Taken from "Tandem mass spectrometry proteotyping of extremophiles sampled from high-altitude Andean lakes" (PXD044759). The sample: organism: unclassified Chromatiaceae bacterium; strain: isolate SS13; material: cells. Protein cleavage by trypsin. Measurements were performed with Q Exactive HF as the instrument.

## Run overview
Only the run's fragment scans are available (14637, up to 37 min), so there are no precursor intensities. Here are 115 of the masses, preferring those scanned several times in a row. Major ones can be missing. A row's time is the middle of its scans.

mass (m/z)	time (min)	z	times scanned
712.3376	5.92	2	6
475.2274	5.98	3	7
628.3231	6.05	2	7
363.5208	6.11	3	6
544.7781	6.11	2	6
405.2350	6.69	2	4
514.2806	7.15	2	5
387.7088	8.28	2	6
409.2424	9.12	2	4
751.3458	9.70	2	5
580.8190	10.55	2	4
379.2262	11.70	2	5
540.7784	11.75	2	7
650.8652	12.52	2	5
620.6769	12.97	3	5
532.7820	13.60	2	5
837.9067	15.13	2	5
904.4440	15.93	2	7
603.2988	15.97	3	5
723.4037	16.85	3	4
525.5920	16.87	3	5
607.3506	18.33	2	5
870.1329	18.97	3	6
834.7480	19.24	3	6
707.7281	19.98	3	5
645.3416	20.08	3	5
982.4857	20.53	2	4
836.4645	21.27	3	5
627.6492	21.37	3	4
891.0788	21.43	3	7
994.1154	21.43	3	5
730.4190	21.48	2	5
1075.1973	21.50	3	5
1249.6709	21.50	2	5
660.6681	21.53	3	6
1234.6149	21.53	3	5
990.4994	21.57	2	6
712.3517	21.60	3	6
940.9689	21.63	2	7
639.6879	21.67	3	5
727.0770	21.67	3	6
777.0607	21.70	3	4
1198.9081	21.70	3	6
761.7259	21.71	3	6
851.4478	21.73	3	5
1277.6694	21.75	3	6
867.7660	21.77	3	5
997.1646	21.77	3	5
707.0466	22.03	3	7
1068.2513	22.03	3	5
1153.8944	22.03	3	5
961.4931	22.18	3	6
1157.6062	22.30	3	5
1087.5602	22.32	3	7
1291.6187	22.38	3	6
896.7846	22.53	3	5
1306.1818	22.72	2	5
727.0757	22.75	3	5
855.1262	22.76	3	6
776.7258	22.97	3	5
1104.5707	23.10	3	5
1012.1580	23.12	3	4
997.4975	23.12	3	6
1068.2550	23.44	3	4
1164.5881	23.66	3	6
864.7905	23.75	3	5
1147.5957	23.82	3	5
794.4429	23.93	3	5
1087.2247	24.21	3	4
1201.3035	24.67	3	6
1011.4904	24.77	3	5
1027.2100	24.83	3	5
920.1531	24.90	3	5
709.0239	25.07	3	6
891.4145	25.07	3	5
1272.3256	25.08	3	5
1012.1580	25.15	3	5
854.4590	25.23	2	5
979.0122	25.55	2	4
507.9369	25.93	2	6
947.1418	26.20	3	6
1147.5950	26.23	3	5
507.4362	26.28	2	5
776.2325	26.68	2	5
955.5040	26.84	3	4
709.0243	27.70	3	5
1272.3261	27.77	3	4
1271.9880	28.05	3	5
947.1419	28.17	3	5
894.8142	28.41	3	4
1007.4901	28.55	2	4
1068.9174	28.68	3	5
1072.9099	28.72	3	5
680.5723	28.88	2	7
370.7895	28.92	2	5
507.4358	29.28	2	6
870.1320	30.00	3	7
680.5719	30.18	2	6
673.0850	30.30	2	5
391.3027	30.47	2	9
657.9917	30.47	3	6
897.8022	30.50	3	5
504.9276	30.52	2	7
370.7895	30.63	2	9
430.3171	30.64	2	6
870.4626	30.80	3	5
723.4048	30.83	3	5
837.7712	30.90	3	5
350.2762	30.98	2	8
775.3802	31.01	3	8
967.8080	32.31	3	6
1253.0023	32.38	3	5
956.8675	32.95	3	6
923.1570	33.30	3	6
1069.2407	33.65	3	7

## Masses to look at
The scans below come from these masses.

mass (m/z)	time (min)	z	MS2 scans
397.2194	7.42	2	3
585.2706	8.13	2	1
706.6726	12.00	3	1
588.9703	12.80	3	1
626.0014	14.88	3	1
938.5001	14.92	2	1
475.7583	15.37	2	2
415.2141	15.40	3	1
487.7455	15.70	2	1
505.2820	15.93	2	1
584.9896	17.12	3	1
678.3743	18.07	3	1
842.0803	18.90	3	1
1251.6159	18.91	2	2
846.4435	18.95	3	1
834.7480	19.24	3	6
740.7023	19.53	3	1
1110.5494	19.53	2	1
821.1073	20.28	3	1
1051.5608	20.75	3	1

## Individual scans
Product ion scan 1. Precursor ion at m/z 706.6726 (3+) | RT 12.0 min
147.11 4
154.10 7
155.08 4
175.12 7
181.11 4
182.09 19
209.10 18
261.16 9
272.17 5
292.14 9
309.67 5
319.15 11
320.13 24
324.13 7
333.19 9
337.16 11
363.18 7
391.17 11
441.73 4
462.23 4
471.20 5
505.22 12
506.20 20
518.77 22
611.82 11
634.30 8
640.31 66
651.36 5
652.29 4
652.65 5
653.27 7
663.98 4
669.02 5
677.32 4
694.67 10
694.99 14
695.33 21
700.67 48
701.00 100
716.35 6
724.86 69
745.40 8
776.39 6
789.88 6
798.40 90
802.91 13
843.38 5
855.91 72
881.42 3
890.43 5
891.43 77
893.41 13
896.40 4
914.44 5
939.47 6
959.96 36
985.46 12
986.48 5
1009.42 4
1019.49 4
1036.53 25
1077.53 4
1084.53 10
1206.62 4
Likeliest peptide: QAHADFPEQAIYERETGR - 0.99
Identified fragments: 175.12 y1 | 181.11 internal-AH-CO | 182.09 b2-H2O | 209.10 internal-AH | 309.67 y5²⁺ | 319.15 b3-H2O | 320.13 b3-NH3 | 324.13 internal-HAD | 333.19 y3 | 337.16 b3 | 391.17 b4-NH3 | 462.23 y4 | 471.20 internal-HADF | 505.22 b5-H2O | 506.20 b5-NH3 | 611.82 y10²⁺ | 640.31 y16³⁺ | 653.27 b6-NH3 | 663.98 y17³⁺ | 677.32 b12-H2O²⁺ | 700.67 precursor-H2O³⁺ | 701.00 precursor-NH3³⁺ | 716.35 y12-NH3²⁺ | 724.86 y12²⁺ | 789.88 y13-NH3²⁺ | 798.40 y13²⁺ | 855.91 y14²⁺ | 891.43 y15²⁺ | 893.41 b15²⁺ | 959.96 y16²⁺ | 1077.53 y9-NH3

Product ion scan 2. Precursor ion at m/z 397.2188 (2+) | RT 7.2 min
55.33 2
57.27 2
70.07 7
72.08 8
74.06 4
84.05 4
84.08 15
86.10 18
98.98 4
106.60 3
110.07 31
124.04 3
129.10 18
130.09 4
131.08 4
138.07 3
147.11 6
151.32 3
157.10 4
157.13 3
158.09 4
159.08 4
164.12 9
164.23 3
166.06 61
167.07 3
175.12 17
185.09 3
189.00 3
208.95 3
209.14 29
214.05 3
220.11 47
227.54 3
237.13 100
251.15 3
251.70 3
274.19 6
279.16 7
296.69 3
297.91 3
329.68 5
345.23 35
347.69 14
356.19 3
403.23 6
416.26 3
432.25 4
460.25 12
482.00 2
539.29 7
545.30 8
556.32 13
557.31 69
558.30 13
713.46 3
Likeliest peptide: HVPVADR - 0.25
Identified fragments: 70.07 Imm-P | 72.08 Imm-V | 110.07 Imm-H | 158.09 y1-NH3 | 175.12 y1 | 209.14 a2 | 237.13 b2 | 279.16 y5²⁺ | 460.25 y4 | 539.29 y5-H2O | 557.31 y5

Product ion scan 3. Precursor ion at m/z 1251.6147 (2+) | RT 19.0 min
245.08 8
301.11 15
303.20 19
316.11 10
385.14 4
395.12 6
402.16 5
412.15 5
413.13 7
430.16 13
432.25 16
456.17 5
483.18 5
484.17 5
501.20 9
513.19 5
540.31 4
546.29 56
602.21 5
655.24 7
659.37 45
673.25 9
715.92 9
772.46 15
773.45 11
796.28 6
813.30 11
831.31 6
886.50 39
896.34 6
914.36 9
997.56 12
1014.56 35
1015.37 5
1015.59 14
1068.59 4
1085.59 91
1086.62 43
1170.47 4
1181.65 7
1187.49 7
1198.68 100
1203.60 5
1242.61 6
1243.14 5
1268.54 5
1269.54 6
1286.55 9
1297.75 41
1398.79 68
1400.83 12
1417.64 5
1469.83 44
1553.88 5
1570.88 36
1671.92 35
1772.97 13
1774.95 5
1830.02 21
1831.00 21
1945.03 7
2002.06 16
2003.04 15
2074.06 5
Likeliest peptide: ANDEAGDGTTTATVLAQNIINEGVK - 0.99
Identified fragments: 245.08 internal-DE | 301.11 b3 | 303.20 y3 | 316.11 internal-DEA | 402.16 a4 | 412.15 b4-H2O | 413.13 b4-NH3 | 430.16 b4 | 432.25 y4 | 483.18 b5-H2O | 484.17 b5-NH3 | 501.20 b5 | 546.29 y5 | 655.24 b7-H2O | 659.37 y6 | 673.25 b7 | 772.46 y7 | 813.30 b9-H2O | 831.31 b9 | 886.50 y8 | 914.36 b10-H2O | 1014.56 y9 | 1085.59 y10 | 1181.65 y11-NH3 | 1187.49 b13-H2O | 1198.68 y11 | 1242.61 precursor-H2O²⁺ | 1286.55 b14-H2O | 1297.75 y12 | 1398.79 y13 | 1417.64 b15 | 1469.83 y14 | 1570.88 y15 | 1671.92 y16 | 1772.97 y17 | 1830.02 y18 | 1945.03 y19 | 2002.06 y20

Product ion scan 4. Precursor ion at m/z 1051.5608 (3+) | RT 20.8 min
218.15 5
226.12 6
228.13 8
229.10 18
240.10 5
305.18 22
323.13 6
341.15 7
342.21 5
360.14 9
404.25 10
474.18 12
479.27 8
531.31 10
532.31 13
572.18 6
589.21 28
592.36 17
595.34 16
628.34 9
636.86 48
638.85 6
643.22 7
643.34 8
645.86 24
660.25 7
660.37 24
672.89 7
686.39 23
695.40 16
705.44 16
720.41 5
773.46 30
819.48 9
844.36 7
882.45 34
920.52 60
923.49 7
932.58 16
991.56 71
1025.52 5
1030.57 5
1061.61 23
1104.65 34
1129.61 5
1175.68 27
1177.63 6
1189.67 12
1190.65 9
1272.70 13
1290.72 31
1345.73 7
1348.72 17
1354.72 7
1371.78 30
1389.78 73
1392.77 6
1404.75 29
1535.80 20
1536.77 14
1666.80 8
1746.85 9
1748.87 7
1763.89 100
Likeliest peptide: NKVHIINLEQTVPMMNDALAFIQQVSAK - 0.90; or NKVHIINLEQTVPMMDNALAFIQQVSAK - 0.05
The order of two neighbouring residues is in doubt.
Identified fragments, assuming the first: 218.15 y2 | 226.12 b2-NH3 | 228.13 internal-IN | 229.10 internal-PM | 305.18 y3 | 342.21 b3 | 360.14 internal-PMM | 404.25 y4 | 474.18 internal-PMMN | 479.27 b4 | 531.31 b9²⁺ | 532.31 y5 | 589.21 internal-PMMND | 592.36 b5 | 595.34 b10²⁺ | 636.86 b11-H2O²⁺ | 643.34 y6-NH3 | 645.86 b11²⁺ | 660.25 internal-PMMNDA | 660.37 y6 | 686.39 b12-H2O²⁺ | 695.40 b12²⁺ | 705.44 b6 | 773.46 y7 | 819.48 b7 | 882.45 y16²⁺ | 920.52 y8 | 932.58 b8 | 991.56 y9 | 1061.61 b9 | 1104.65 y10 | 1175.68 y11 | 1189.67 b10 | 1272.70 b11-H2O | 1290.72 b11 | 1371.78 b12-H2O | 1389.78 b12 | 1404.75 y13 | 1535.80 y14 | 1746.85 y16-NH3 | 1763.89 y16

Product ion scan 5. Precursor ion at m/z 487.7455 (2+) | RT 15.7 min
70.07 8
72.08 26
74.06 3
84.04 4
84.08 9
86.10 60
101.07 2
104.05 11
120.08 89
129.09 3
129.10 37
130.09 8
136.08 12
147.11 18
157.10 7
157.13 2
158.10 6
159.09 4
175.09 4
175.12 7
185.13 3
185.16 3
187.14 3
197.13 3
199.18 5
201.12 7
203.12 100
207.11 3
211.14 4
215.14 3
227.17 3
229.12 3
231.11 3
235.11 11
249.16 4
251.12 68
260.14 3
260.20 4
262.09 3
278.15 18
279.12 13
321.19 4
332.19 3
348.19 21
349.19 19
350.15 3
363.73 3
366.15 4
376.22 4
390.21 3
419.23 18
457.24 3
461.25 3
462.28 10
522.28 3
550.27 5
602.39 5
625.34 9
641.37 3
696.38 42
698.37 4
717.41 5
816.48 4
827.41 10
Likeliest peptide: FMAYLAMK - 0.99
Identified fragments: 84.08 Imm-K-NH3 | 86.10 Imm-L/I | 104.05 Imm-M | 120.08 Imm-F | 129.10 y1-H2O | 130.09 y1-NH3 | 136.08 Imm-Y | 147.11 y1 | 157.13 internal-LA-CO | 185.13 internal-LA | 207.11 internal-AY-CO | 235.11 internal-AY | 251.12 a2 | 260.14 y2-H2O | 278.15 y2 | 279.12 b2 | 348.19 internal-AYL | 349.19 y3 | 350.15 b3 | 366.15 internal-MAY | 419.23 internal-AYLA | 462.28 y4 | 625.34 y5 | 696.38 y6 | 827.41 y7

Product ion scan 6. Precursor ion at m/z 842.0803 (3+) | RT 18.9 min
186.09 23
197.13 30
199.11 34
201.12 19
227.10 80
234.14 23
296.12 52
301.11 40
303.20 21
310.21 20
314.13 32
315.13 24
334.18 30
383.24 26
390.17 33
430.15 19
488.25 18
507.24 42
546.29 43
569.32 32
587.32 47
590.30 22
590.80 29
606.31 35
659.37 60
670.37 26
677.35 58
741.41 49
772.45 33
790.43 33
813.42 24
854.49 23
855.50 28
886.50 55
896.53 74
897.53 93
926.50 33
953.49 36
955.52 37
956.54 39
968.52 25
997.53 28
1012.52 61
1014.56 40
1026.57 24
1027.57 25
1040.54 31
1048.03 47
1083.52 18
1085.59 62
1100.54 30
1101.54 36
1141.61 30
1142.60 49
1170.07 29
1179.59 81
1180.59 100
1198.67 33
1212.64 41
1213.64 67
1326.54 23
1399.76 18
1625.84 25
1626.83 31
Compared with scan 3, this peptide measures about 22.00 Da heavier. Recurring here: scan 3's y3, y5, y6, y7, y8, y9, y10 and y11.
Likeliest peptide: ANDEAGDGTTTATVLAQNIINEGVK with a sodium ion in place of a proton (+21.982 Da); the site is not settled - 0.90
Identified fragments: 186.09 b2 | 301.11 b3 | 303.20 y3 | 430.15 b4 | 546.29 y5 | 659.37 y6 | 772.45 y7 | 886.50 y8 | 997.53 y9-NH3 | 1012.52 y20²⁺ | 1014.56 y9 | 1048.03 y21²⁺ | 1085.59 y10 | 1170.07 y23²⁺ | 1198.67 y11 | 1326.54 b14

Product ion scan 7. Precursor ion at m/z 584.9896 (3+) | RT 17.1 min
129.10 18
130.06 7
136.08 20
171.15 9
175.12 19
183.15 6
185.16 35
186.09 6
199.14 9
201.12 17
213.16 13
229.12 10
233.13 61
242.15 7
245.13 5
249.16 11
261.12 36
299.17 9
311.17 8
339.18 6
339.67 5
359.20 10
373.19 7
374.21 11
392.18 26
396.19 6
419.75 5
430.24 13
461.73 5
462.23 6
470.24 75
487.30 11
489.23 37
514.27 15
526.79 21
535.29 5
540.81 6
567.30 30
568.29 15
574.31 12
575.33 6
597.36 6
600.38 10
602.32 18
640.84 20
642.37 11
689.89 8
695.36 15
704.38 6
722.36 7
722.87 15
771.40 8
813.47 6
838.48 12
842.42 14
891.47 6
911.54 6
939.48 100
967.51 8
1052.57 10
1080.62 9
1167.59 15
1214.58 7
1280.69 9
Likeliest peptide: VLPYLDIPFQHASPR - 0.90
Identified fragments: 136.08 Imm-Y | 175.12 y1 | 185.16 a2 | 201.12 internal-LD-CO | 213.16 b2 | 229.12 internal-LD | 233.13 internal-PY-CO | 245.13 internal-PF | 261.12 internal-PY | 339.18 y6-H2O²⁺ | 339.67 y6-NH3²⁺ | 359.20 y3 | 373.19 internal-PFQ | 374.21 internal-LPY | 392.18 internal-YLD | 430.24 y4 | 461.73 y8-NH3²⁺ | 462.23 y8-NH3²⁺ isotope | 470.24 y8²⁺ | 489.23 internal-PYLD | 514.27 y13³⁺ | 526.79 y9²⁺ | 567.30 y5 | 602.32 internal-PYLDI | 640.84 y11²⁺ | 695.36 y6 | 722.36 y12²⁺ | 842.42 y7 | 939.48 y8 | 1052.57 y9 | 1167.59 y10 | 1280.69 y11

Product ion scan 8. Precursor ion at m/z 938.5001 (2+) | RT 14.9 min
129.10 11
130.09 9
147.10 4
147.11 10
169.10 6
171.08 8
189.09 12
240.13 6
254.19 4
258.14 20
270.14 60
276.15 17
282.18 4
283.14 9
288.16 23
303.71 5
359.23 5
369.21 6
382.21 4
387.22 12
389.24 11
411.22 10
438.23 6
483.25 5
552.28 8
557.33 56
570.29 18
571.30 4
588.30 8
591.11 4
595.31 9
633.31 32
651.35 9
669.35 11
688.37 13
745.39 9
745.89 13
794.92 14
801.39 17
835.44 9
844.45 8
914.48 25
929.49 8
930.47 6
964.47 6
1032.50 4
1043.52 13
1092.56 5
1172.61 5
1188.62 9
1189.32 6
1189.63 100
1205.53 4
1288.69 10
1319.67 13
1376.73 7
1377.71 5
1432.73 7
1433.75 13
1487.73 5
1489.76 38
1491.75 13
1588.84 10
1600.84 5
Likeliest peptide: STVVGGSVPKEFMPAIEK - 0.99
Identified fragments: 129.10 y1-H2O | 130.09 y1-NH3 | 147.11 y1 | 169.10 internal-PA | 171.08 b2-H2O | 189.09 b2 | 258.14 y2-H2O | 270.14 b3-H2O | 276.15 y2 | 282.18 internal-PAI | 288.16 b3 | 359.23 a4 | 369.21 b4-H2O | 387.22 b4 | 389.24 y3 | 411.22 internal-PAIE | 483.25 b6-H2O | 557.33 y5 | 570.29 b7-H2O | 588.30 b7 | 595.31 y10²⁺ | 633.31 internal-PKEFM | 669.35 b8-H2O | 688.37 y6 | 745.39 y14²⁺ | 745.89 y14²⁺ isotope | 794.92 y15²⁺ | 835.44 y7 | 844.45 y16²⁺ | 929.49 precursor-H2O²⁺ | 964.47 y8 | 1092.56 y9 | 1172.61 y10-NH3 | 1188.62 b12 | 1189.63 y10 | 1288.69 y11 | 1319.67 b13 | 1432.73 y13 | 1489.76 y14 | 1588.84 y15 | 1600.84 b16

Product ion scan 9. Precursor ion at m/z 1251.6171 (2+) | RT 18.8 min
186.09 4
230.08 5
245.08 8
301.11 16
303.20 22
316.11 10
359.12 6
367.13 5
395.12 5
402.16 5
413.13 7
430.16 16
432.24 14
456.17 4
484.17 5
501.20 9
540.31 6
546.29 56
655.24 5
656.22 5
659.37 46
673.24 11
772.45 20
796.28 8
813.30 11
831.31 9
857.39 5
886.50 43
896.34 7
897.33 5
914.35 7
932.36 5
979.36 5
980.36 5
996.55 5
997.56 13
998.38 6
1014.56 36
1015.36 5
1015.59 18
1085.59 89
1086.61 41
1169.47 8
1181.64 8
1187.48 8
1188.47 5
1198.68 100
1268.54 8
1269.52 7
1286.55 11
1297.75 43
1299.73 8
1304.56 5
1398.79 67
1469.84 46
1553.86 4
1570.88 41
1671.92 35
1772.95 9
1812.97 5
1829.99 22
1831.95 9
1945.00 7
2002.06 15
The same precursor as scan 3 and at about the same time. Recurring here: that scan's y13, y14, y15, y16, y17, y18, y19 and y20.
Likeliest peptide: ANDEAGDGTTTATVLAQNIINEGVK - 0.99
Identified fragments: 186.09 b2 | 230.08 internal-ND | 245.08 internal-DE | 301.11 b3 | 303.20 y3 | 316.11 internal-DEA | 359.12 internal-NDE | 402.16 a4 | 413.13 b4-NH3 | 430.16 b4 | 432.24 y4 | 484.17 b5-NH3 | 501.20 b5 | 546.29 y5 | 655.24 b7-H2O | 656.22 b7-NH3 | 659.37 y6 | 673.24 b7 | 772.45 y7 | 813.30 b9-H2O | 831.31 b9 | 886.50 y8 | 914.35 b10-H2O | 932.36 b10 | 996.55 y9-H2O | 1014.56 y9 | 1085.59 y10 | 1181.64 y11-NH3 | 1187.48 b13-H2O | 1188.47 b13-NH3 | 1198.68 y11 | 1286.55 b14-H2O | 1297.75 y12 | 1304.56 b14 | 1398.79 y13 | 1469.84 y14 | 1553.86 y15-NH3 | 1570.88 y15 | 1671.92 y16 | 1772.95 y17 | 1812.97 y18-NH3 | 1829.99 y18 | 1945.00 y19 | 2002.06 y20

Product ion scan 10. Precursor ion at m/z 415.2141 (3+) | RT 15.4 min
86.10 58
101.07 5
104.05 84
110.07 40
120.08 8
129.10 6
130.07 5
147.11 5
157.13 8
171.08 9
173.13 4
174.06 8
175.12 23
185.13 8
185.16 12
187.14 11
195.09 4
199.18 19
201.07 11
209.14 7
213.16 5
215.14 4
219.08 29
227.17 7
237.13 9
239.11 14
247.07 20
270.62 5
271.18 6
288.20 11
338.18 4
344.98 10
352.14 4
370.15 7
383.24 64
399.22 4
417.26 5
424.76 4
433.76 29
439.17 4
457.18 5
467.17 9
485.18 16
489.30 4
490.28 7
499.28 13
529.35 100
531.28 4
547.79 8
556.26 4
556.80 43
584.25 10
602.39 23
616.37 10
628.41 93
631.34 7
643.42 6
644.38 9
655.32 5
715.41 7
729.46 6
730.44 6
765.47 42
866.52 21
Likeliest peptide: MDMTHVLQLR - 0.50; or MDMTHVLQIR - 0.50
Mass alone cannot separate the I and L versions.
Identified fragments, assuming the first: 86.10 Imm-L/I | 101.07 Imm-Q | 104.05 Imm-M | 110.07 Imm-H | 175.12 y1 | 185.16 internal-VL-CO | 209.14 internal-HV-CO | 213.16 internal-VL | 219.08 a2 | 237.13 internal-HV | 239.11 internal-TH | 247.07 b2 | 271.18 y2-NH3 | 288.20 y2 | 338.18 internal-THV | 352.14 internal-MTH-H2O | 370.15 internal-MTH | 383.24 y6²⁺ | 424.76 y7-H2O²⁺ | 433.76 y7²⁺ | 485.18 internal-DMTH | 490.28 y8-H2O²⁺ | 499.28 y8²⁺ | 529.35 y4 | 547.79 y9-H2O²⁺ | 556.80 y9²⁺ | 628.41 y5 | 765.47 y6 | 866.52 y7

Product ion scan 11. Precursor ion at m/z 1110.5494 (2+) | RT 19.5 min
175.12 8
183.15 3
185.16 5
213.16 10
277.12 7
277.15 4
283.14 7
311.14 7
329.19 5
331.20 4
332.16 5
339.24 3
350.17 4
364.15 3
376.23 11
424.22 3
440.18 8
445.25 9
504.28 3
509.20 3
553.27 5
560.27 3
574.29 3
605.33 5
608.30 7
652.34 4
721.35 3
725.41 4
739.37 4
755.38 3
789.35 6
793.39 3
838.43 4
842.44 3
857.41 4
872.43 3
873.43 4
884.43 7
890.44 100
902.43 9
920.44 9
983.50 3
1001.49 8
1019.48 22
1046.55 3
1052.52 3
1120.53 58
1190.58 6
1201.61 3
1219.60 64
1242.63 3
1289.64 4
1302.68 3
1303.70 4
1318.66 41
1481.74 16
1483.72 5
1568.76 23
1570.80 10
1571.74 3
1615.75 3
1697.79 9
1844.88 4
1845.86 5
Likeliest peptide: VLYFESYVVTEPGMTSLER - 0.99
Identified fragments: 175.12 y1 | 185.16 a2 | 213.16 b2 | 277.12 internal-FE | 277.15 internal-LY | 283.14 internal-YF-CO | 311.14 internal-YF | 332.16 internal-SYV-H2O | 350.17 internal-SYV | 364.15 internal-FES | 376.23 b3 | 424.22 internal-LYF | 440.18 internal-YFE | 504.28 y4 | 553.27 internal-LYFE | 605.33 y5 | 652.34 b5 | 721.35 b6-H2O | 739.37 b6 | 793.39 y7 | 872.43 y8-H2O | 873.43 y8-NH3 | 884.43 b7-H2O | 890.44 y8 | 902.43 b7 | 983.50 b8-H2O | 1001.49 b8 | 1019.48 y9 | 1120.53 y10 | 1201.61 b10 | 1219.60 y11 | 1318.66 y12 | 1481.74 y13 | 1568.76 y14 | 1615.75 b14 | 1697.79 y15 | 1844.88 y16

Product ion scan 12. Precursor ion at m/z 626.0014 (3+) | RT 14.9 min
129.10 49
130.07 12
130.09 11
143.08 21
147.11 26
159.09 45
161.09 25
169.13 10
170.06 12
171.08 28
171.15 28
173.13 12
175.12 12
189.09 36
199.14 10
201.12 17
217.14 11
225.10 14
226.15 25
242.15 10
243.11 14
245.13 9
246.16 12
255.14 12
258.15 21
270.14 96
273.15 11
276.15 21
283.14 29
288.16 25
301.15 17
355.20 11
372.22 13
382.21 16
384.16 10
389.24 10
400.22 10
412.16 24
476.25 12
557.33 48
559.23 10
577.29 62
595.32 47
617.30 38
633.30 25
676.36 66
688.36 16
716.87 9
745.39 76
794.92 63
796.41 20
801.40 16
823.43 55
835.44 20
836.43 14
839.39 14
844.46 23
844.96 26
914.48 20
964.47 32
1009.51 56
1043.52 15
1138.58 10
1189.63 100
The same neutral mass as scan 8, in a different charge state and at about the same time. Shared peaks include scan 8's y6, y7, y8, y10, y10²⁺, y14²⁺, y15²⁺ and y16²⁺.
Likeliest peptide: STVVGGSVPKEFMPAIEK - 0.99
Identified fragments: 129.10 y1-H2O | 130.09 y1-NH3 | 147.11 y1 | 161.09 a2 | 171.08 b2-H2O | 171.15 internal-VV-CO | 173.13 internal-TV-CO | 189.09 b2 | 199.14 internal-VV | 201.12 internal-TV | 226.15 internal-PK | 258.15 y2-H2O | 270.14 b3-H2O | 276.15 y2 | 288.16 b3 | 301.15 internal-VGGS | 355.20 internal-PKE | 389.24 y3 | 557.33 y5 | 595.32 y10²⁺ | 633.30 internal-PKEFM | 688.36 y6 | 716.87 y13²⁺ | 745.39 y14²⁺ | 794.92 y15²⁺ | 835.44 y7 | 844.46 y16²⁺ | 844.96 y16²⁺ isotope | 964.47 y8 | 1189.63 y10

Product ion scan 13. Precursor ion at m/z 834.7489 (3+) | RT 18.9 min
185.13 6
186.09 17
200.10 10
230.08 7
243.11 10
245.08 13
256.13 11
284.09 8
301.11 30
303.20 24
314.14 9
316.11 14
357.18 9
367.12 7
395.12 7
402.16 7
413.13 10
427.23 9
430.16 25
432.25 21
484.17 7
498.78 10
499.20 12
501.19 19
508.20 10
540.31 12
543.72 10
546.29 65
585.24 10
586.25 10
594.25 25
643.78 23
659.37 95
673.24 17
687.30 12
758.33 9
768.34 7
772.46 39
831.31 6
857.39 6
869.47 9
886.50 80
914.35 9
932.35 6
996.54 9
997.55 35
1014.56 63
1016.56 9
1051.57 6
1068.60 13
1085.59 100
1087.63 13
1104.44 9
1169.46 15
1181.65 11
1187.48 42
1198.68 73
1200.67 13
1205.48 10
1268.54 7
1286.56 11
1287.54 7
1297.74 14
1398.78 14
Same neutral mass as scan 9, in a different charge state and at about the same time. Shared peaks include that scan's y6, y7, y8, y9, y10, y11, y12 and y13.
Likeliest peptide: ANDEAGDGTTTATVLAQNIINEGVK - 0.99
Identified fragments: 185.13 internal-LA | 186.09 b2 | 200.10 internal-AQ | 230.08 internal-ND | 243.11 internal-QN | 245.08 internal-DE | 284.09 b3-NH3 | 301.11 b3 | 303.20 y3 | 314.14 internal-AQN | 316.11 internal-DEA | 357.18 internal-INE | 402.16 a4 | 413.13 b4-NH3 | 427.23 internal-LAQN | 430.16 b4 | 432.25 y4 | 484.17 b5-NH3 | 498.78 y9-H2O²⁺ | 501.19 b5 | 546.29 y5 | 659.37 y6 | 673.24 b7 | 772.46 y7 | 831.31 b9 | 869.47 y8-NH3 | 886.50 y8 | 914.35 b10-H2O | 932.35 b10 | 996.54 y9-H2O | 1014.56 y9 | 1085.59 y10 | 1104.44 b12 | 1181.65 y11-NH3 | 1187.48 b13-H2O | 1198.68 y11 | 1205.48 b13 | 1286.56 b14-H2O | 1287.54 b14-NH3 | 1297.74 y12 | 1398.78 y13

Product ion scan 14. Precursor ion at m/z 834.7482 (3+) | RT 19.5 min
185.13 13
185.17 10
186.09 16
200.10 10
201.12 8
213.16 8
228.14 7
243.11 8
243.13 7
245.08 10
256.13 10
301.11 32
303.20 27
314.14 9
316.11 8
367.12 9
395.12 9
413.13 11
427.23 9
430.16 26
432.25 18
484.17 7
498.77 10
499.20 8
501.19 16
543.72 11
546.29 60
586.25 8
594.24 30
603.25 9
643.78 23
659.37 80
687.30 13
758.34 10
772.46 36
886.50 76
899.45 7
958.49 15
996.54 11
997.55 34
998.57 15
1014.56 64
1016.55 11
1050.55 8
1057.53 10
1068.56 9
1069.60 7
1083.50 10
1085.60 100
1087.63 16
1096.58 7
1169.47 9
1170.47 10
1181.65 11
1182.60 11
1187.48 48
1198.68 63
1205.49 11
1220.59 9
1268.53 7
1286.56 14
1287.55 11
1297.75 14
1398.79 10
Same precursor as scan 13. Recurring here: scan 13's y6, y7, y8, y9, y10, y11, y12 and y13.
Likeliest peptide: ANDEAGDGTTTATVLAQNIINEGVK - 0.99
Identified fragments: 185.13 internal-LA | 185.17 internal-VL-CO | 186.09 b2 | 200.10 internal-AQ | 201.12 internal-TV | 213.16 internal-VL | 228.14 internal-NI | 243.11 internal-QN | 245.08 internal-DE | 301.11 b3 | 303.20 y3 | 314.14 internal-AQN | 316.11 internal-DEA | 413.13 b4-NH3 | 427.23 internal-LAQN | 430.16 b4 | 432.25 y4 | 498.77 y9-H2O²⁺ | 501.19 b5 | 546.29 y5 | 659.37 y6 | 772.46 y7 | 886.50 y8 | 996.54 y9-H2O | 1014.56 y9 | 1068.56 y10-NH3 | 1085.60 y10 | 1181.65 y11-NH3 | 1187.48 b13-H2O | 1198.68 y11 | 1205.49 b13 | 1297.75 y12 | 1398.79 y13

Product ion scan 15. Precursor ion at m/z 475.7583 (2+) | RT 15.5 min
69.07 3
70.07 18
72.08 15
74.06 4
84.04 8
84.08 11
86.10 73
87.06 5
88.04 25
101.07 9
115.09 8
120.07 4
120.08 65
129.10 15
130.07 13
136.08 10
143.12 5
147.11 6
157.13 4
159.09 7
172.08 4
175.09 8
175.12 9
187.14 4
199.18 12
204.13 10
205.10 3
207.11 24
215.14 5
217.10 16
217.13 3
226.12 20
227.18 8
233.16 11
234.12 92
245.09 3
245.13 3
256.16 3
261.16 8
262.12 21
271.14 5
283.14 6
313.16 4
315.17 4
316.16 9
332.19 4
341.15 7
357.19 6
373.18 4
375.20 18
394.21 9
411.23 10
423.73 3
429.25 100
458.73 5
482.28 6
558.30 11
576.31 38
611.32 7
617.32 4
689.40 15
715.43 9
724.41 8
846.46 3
Likeliest peptide: NFLFPQGK - 0.99
Identified fragments: 70.07 Imm-P | 84.04 Imm-Q-NH3 | 84.08 Imm-K-NH3 | 86.10 Imm-L/I | 87.06 a1 | 101.07 Imm-Q | 120.08 Imm-F | 129.10 y1-H2O | 147.11 y1 | 204.13 y2 | 217.13 internal-FP-CO | 226.12 internal-PQ | 233.16 internal-FL-CO | 234.12 a2 | 245.09 b2-NH3 | 245.13 internal-FP | 261.16 internal-FL | 262.12 b2 | 283.14 internal-PQG | 315.17 y3-NH3 | 332.19 y3 | 357.19 b3-H2O | 375.20 b3 | 411.23 y4-H2O | 429.25 y4 | 576.31 y5 | 689.40 y6

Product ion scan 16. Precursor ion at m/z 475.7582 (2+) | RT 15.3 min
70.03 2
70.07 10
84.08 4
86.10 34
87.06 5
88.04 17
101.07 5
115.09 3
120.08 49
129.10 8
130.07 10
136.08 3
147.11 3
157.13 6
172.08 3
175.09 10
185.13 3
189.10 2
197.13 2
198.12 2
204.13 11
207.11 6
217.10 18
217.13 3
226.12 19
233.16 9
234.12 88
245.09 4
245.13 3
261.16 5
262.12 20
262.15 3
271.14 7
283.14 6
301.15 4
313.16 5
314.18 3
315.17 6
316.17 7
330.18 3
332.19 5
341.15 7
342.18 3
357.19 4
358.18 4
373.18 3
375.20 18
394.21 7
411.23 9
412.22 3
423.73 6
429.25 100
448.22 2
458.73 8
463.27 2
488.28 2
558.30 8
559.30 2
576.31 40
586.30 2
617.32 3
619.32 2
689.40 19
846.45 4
The same precursor as scan 15 and at about the same time. Recurring here: scan 15's b2, b3, y1, y2, y3, y4, y5 and y6.
Likeliest peptide: NFLFPQGK - 0.99
Identified fragments: 70.07 Imm-P | 84.08 Imm-K-NH3 | 86.10 Imm-L/I | 87.06 a1 | 101.07 Imm-Q | 120.08 Imm-F | 129.10 y1-H2O | 147.11 y1 | 198.12 internal-PQ-CO | 204.13 y2 | 217.13 internal-FP-CO | 226.12 internal-PQ | 233.16 internal-FL-CO | 234.12 a2 | 245.09 b2-NH3 | 245.13 internal-FP | 261.16 internal-FL | 262.12 b2 | 283.14 internal-PQG | 314.18 y3-H2O | 315.17 y3-NH3 | 332.19 y3 | 357.19 b3-H2O | 358.18 b3-NH3 | 373.18 internal-FPQ | 375.20 b3 | 411.23 y4-H2O | 412.22 y4-NH3 | 429.25 y4 | 576.31 y5 | 619.32 b5 | 689.40 y6

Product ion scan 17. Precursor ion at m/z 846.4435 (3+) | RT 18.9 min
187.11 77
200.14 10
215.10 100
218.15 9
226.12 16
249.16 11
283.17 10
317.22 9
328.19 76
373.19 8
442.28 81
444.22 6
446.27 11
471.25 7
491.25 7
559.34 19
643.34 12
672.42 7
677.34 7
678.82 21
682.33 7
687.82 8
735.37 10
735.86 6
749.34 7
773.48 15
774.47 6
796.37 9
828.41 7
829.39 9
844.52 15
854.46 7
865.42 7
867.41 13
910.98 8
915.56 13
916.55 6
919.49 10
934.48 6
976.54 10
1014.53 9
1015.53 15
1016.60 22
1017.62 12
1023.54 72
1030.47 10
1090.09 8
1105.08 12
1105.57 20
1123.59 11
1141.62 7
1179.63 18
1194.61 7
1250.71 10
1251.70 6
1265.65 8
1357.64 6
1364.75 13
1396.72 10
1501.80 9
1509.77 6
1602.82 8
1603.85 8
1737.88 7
Likeliest peptide: DVLYPQFATHNAYTAATILEVAK as its M+1 isotope - 0.99
Identified fragments: 187.11 a2 | 200.14 y2-H2O | 215.10 b2 | 218.15 y2 | 226.12 internal-PQ | 317.22 y3 | 328.19 b3 | 373.19 internal-PQF | 444.22 internal-PQFA | 446.27 y4 | 491.25 b4 | 559.34 y5 | 672.42 y6 | 682.33 internal-PQFATH | 773.48 y7 | 844.52 y8 | 910.98 y17²⁺ | 915.56 y9 | 934.48 b8 | 1014.53 y19-H2O²⁺ | 1016.60 y10 | 1023.54 y19²⁺ | 1105.08 y20²⁺ | 1250.71 y12 | 1357.64 b12 | 1364.75 y13 | 1501.80 y14 | 1602.82 y15

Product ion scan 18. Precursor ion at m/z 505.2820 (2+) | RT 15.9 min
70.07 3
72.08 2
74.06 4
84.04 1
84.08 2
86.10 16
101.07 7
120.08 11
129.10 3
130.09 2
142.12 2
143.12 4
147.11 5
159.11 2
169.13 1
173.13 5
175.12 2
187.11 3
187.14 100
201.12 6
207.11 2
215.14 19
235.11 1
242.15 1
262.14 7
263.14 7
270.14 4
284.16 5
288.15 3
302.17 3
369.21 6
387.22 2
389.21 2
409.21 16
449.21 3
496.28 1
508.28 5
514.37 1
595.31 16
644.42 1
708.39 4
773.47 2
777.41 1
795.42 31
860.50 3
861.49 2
Likeliest peptide: TLSISVFDK - 0.99
Identified fragments: 72.08 Imm-V | 74.06 a1 | 84.08 Imm-K-NH3 | 86.10 Imm-L/I | 120.08 Imm-F | 129.10 y1-H2O | 130.09 y1-NH3 | 147.11 y1 | 159.11 internal-SV-CO | 173.13 internal-LS-CO | 187.11 internal-SV | 187.14 a2 | 201.12 internal-LS | 215.14 b2 | 262.14 y2 | 270.14 internal-SIS-H2O | 284.16 b3-H2O | 288.15 internal-SIS | 302.17 b3 | 387.22 internal-SISV | 389.21 y7-H2O²⁺ | 409.21 y3 | 449.21 internal-SVFD | 496.28 precursor-H2O²⁺ | 508.28 y4 | 595.31 y5 | 708.39 y6 | 777.41 y7-H2O | 795.42 y7

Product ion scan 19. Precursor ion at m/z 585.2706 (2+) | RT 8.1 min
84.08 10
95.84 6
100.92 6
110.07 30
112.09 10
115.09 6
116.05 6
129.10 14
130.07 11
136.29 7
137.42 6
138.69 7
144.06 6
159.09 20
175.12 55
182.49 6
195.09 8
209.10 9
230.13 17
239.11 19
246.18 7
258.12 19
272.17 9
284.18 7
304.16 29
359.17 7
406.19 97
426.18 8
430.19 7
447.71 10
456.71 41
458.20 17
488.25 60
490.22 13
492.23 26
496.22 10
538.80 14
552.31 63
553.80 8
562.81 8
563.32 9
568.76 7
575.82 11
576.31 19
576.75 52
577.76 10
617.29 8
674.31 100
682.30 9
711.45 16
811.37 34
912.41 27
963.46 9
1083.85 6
Likeliest peptide: WATHGEPSER - 0.99
Identified fragments: 110.07 Imm-H | 112.09 Imm-R-NH3 | 159.09 Imm-W | 175.12 y1 | 195.09 internal-HG | 230.13 a2 | 239.11 internal-TH | 258.12 b2 | 304.16 y2 | 359.17 b3 | 406.19 y7²⁺ | 447.71 y8-H2O²⁺ | 456.71 y8²⁺ | 488.25 y4 | 492.23 y9²⁺ | 617.29 y5 | 674.31 y6 | 682.30 b6 | 811.37 y7 | 912.41 y8

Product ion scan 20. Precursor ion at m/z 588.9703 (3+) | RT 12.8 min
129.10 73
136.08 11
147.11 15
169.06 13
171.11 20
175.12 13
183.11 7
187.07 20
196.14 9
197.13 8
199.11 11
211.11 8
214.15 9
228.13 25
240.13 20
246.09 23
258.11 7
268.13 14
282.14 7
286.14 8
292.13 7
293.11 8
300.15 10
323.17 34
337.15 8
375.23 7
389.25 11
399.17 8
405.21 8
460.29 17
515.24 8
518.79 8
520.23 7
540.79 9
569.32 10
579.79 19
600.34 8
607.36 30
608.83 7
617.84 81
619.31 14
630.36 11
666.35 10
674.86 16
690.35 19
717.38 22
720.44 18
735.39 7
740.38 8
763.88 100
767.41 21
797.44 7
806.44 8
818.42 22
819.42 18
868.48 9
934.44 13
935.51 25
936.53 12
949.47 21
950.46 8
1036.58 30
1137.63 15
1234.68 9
Likeliest peptide: EGVMNPTTSQIFANKK - 0.99
Identified fragments: 129.10 y1-H2O | 147.11 y1 | 169.06 b2-H2O | 187.07 b2 | 268.13 b3-H2O | 282.14 internal-PTT-H2O | 286.14 b3 | 300.15 internal-PTT | 389.25 y3 | 399.17 b4-H2O | 460.29 y4 | 515.24 internal-PTTSQ | 518.79 y9²⁺ | 569.32 y10²⁺ | 607.36 y5 | 608.83 y11-H2O²⁺ | 617.84 y11²⁺ | 666.35 y12-NH3²⁺ | 674.86 y12²⁺ | 720.44 y6 | 740.38 y13²⁺ | 818.42 y15²⁺ | 1036.58 y9 | 1137.63 y10 | 1234.68 y11

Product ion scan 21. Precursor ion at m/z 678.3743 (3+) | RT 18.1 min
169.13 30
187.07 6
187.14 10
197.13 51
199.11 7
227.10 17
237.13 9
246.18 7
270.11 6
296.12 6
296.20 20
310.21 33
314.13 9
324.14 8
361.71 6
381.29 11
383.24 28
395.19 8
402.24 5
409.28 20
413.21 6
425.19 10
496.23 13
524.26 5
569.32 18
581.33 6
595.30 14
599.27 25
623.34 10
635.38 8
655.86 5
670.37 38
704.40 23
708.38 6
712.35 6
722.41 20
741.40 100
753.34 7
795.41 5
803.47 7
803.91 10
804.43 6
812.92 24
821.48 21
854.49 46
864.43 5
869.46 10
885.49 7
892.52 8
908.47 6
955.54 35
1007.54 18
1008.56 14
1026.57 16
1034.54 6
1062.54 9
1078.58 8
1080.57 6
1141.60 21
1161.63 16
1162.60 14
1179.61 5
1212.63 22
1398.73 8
Likeliest peptide: VPVLPESVADATIATWHVK - 0.85; or PVVLPESVADATIATWHVK - 0.15
The order of two neighbouring residues is in doubt.
Identified fragments, assuming the first: 169.13 a2 | 187.07 internal-AD | 197.13 b2 | 199.11 internal-PE-CO | 227.10 internal-PE | 237.13 internal-HV | 246.18 y2 | 296.12 internal-PES-H2O | 296.20 b3 | 310.21 internal-PVL | 314.13 internal-PES | 324.14 internal-WH | 381.29 a4 | 383.24 y3 | 409.28 b4 | 413.21 internal-PESV | 425.19 internal-TWH | 496.23 internal-ATWH | 524.26 internal-TWHV | 569.32 y4 | 599.27 internal-PESVAD | 623.34 internal-PVLPES | 635.38 b6 | 670.37 y5 | 704.40 b7-H2O | 722.41 b7 | 741.40 y6 | 803.47 b8-H2O | 803.91 y15-H2O²⁺ | 812.92 y15²⁺ | 821.48 b8 | 854.49 y7 | 869.46 y16²⁺ | 892.52 b9 | 955.54 y8 | 1007.54 b10 | 1008.56 y9-H2O | 1026.57 y9 | 1078.58 b11 | 1141.60 y10 | 1161.63 b12-H2O | 1179.61 b12 | 1212.63 y11 | 1398.73 y13

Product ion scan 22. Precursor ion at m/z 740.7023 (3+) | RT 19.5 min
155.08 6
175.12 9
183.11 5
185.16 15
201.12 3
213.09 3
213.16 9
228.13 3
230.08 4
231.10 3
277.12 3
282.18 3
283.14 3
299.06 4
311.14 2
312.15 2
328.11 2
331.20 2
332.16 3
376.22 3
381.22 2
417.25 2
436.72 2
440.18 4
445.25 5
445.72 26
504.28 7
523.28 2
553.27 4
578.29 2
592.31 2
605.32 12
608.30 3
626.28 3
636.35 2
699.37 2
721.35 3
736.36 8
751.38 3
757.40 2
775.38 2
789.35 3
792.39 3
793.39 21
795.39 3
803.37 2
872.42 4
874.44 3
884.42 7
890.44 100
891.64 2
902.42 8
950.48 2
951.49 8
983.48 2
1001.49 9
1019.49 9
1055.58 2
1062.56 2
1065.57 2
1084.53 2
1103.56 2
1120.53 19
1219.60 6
Same neutral mass as scan 11, at another charge and at about the same time. The peaks in common include scan 11's y1, y4, y5, y7, y8, y9, y10 and y11.
Likeliest peptide: VLYFESYVVTEPGMTSLER - 0.99
Identified fragments: 155.08 internal-PG | 175.12 y1 | 183.11 internal-VT-H2O | 185.16 a2 | 201.12 internal-VT | 213.09 internal-TE-H2O | 213.16 b2 | 231.10 internal-TE | 277.12 internal-FE | 283.14 internal-YF-CO | 311.14 internal-YF | 376.22 b3 | 417.25 y3 | 436.72 y8-H2O²⁺ | 440.18 internal-YFE | 445.72 y8²⁺ | 504.28 y4 | 553.27 internal-LYFE | 605.32 y5 | 721.35 b6-H2O | 736.36 y6 | 775.38 y7-H2O | 793.39 y7 | 872.42 y8-H2O | 874.44 a7 | 884.42 b7-H2O | 890.44 y8 | 902.42 b7 | 983.48 b8-H2O | 1001.49 b8 | 1019.49 y9 | 1120.53 y10 | 1219.60 y11

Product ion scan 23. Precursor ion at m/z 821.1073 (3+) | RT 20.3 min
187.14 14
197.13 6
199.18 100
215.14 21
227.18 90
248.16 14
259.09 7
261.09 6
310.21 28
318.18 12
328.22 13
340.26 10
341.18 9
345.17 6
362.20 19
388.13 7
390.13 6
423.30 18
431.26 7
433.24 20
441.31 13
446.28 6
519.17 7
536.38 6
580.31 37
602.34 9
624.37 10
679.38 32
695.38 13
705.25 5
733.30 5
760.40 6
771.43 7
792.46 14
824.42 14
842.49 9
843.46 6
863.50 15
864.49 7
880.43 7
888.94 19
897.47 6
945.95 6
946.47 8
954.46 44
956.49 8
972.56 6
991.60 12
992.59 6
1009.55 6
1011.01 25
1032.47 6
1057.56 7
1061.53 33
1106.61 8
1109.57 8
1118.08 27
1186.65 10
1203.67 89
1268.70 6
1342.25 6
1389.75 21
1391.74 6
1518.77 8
Likeliest peptide: LLLTLMEEEWPDKAIVFANTK - 0.99
Identified fragments: 187.14 internal-LT-CO | 197.13 internal-LT-H2O | 199.18 a2 | 215.14 internal-LT | 227.18 b2 | 248.16 y2 | 259.09 internal-EE | 261.09 internal-ME | 310.21 internal-LLT-H2O | 318.18 internal-VFA | 328.22 internal-LLT | 340.26 b3 | 345.17 y3-NH3 | 362.20 y3 | 388.13 internal-EEE | 390.13 internal-MEE | 423.30 b4-H2O | 431.26 internal-AIVF | 433.24 y4 | 441.31 b4 | 519.17 internal-MEEE | 536.38 b5-H2O | 580.31 y5 | 602.34 y11²⁺ | 624.37 internal-PDKAIV | 679.38 y6 | 695.38 y12²⁺ | 792.46 y7 | 824.42 y14²⁺ | 863.50 y8 | 880.43 y15-NH3²⁺ | 888.94 y15²⁺ | 945.95 y16-NH3²⁺ | 954.46 y16²⁺ | 991.60 y9 | 1011.01 y17²⁺ | 1061.53 y18²⁺ | 1106.61 y10 | 1109.57 y19-NH3²⁺ | 1118.08 y19²⁺ | 1186.65 y11-NH3 | 1203.67 y11 | 1389.75 y12

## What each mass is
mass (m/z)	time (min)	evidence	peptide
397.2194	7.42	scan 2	HVPVADR (only a guess)
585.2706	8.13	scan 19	WATHGEPSER
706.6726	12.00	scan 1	QAHADFPEQAIYERETGR
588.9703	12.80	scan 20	EGVMNPTTSQIFANKK
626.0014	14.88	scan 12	STVVGGSVPKEFMPAIEK
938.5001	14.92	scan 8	STVVGGSVPKEFMPAIEK
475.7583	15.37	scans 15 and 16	NFLFPQGK
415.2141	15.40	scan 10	MDMTHVLQLR (I or L uncertain)
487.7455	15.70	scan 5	FMAYLAMK
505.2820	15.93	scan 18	TLSISVFDK
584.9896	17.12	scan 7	VLPYLDIPFQHASPR
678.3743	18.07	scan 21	VPVLPESVADATIATWHVK
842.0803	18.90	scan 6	ANDEAGDGTTTATVLAQNIINEGVK with a sodium ion in place of a proton (+21.982 Da); the site is not settled
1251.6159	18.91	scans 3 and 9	ANDEAGDGTTTATVLAQNIINEGVK
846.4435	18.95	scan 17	DVLYPQFATHNAYTAATILEVAK as its M+1 isotope
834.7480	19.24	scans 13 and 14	ANDEAGDGTTTATVLAQNIINEGVK
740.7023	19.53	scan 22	VLYFESYVVTEPGMTSLER
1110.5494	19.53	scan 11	VLYFESYVVTEPGMTSLER
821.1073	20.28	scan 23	LLLTLMEEEWPDKAIVFANTK
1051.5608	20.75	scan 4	NKVHIINLEQTVPMMNDALAFIQQVSAK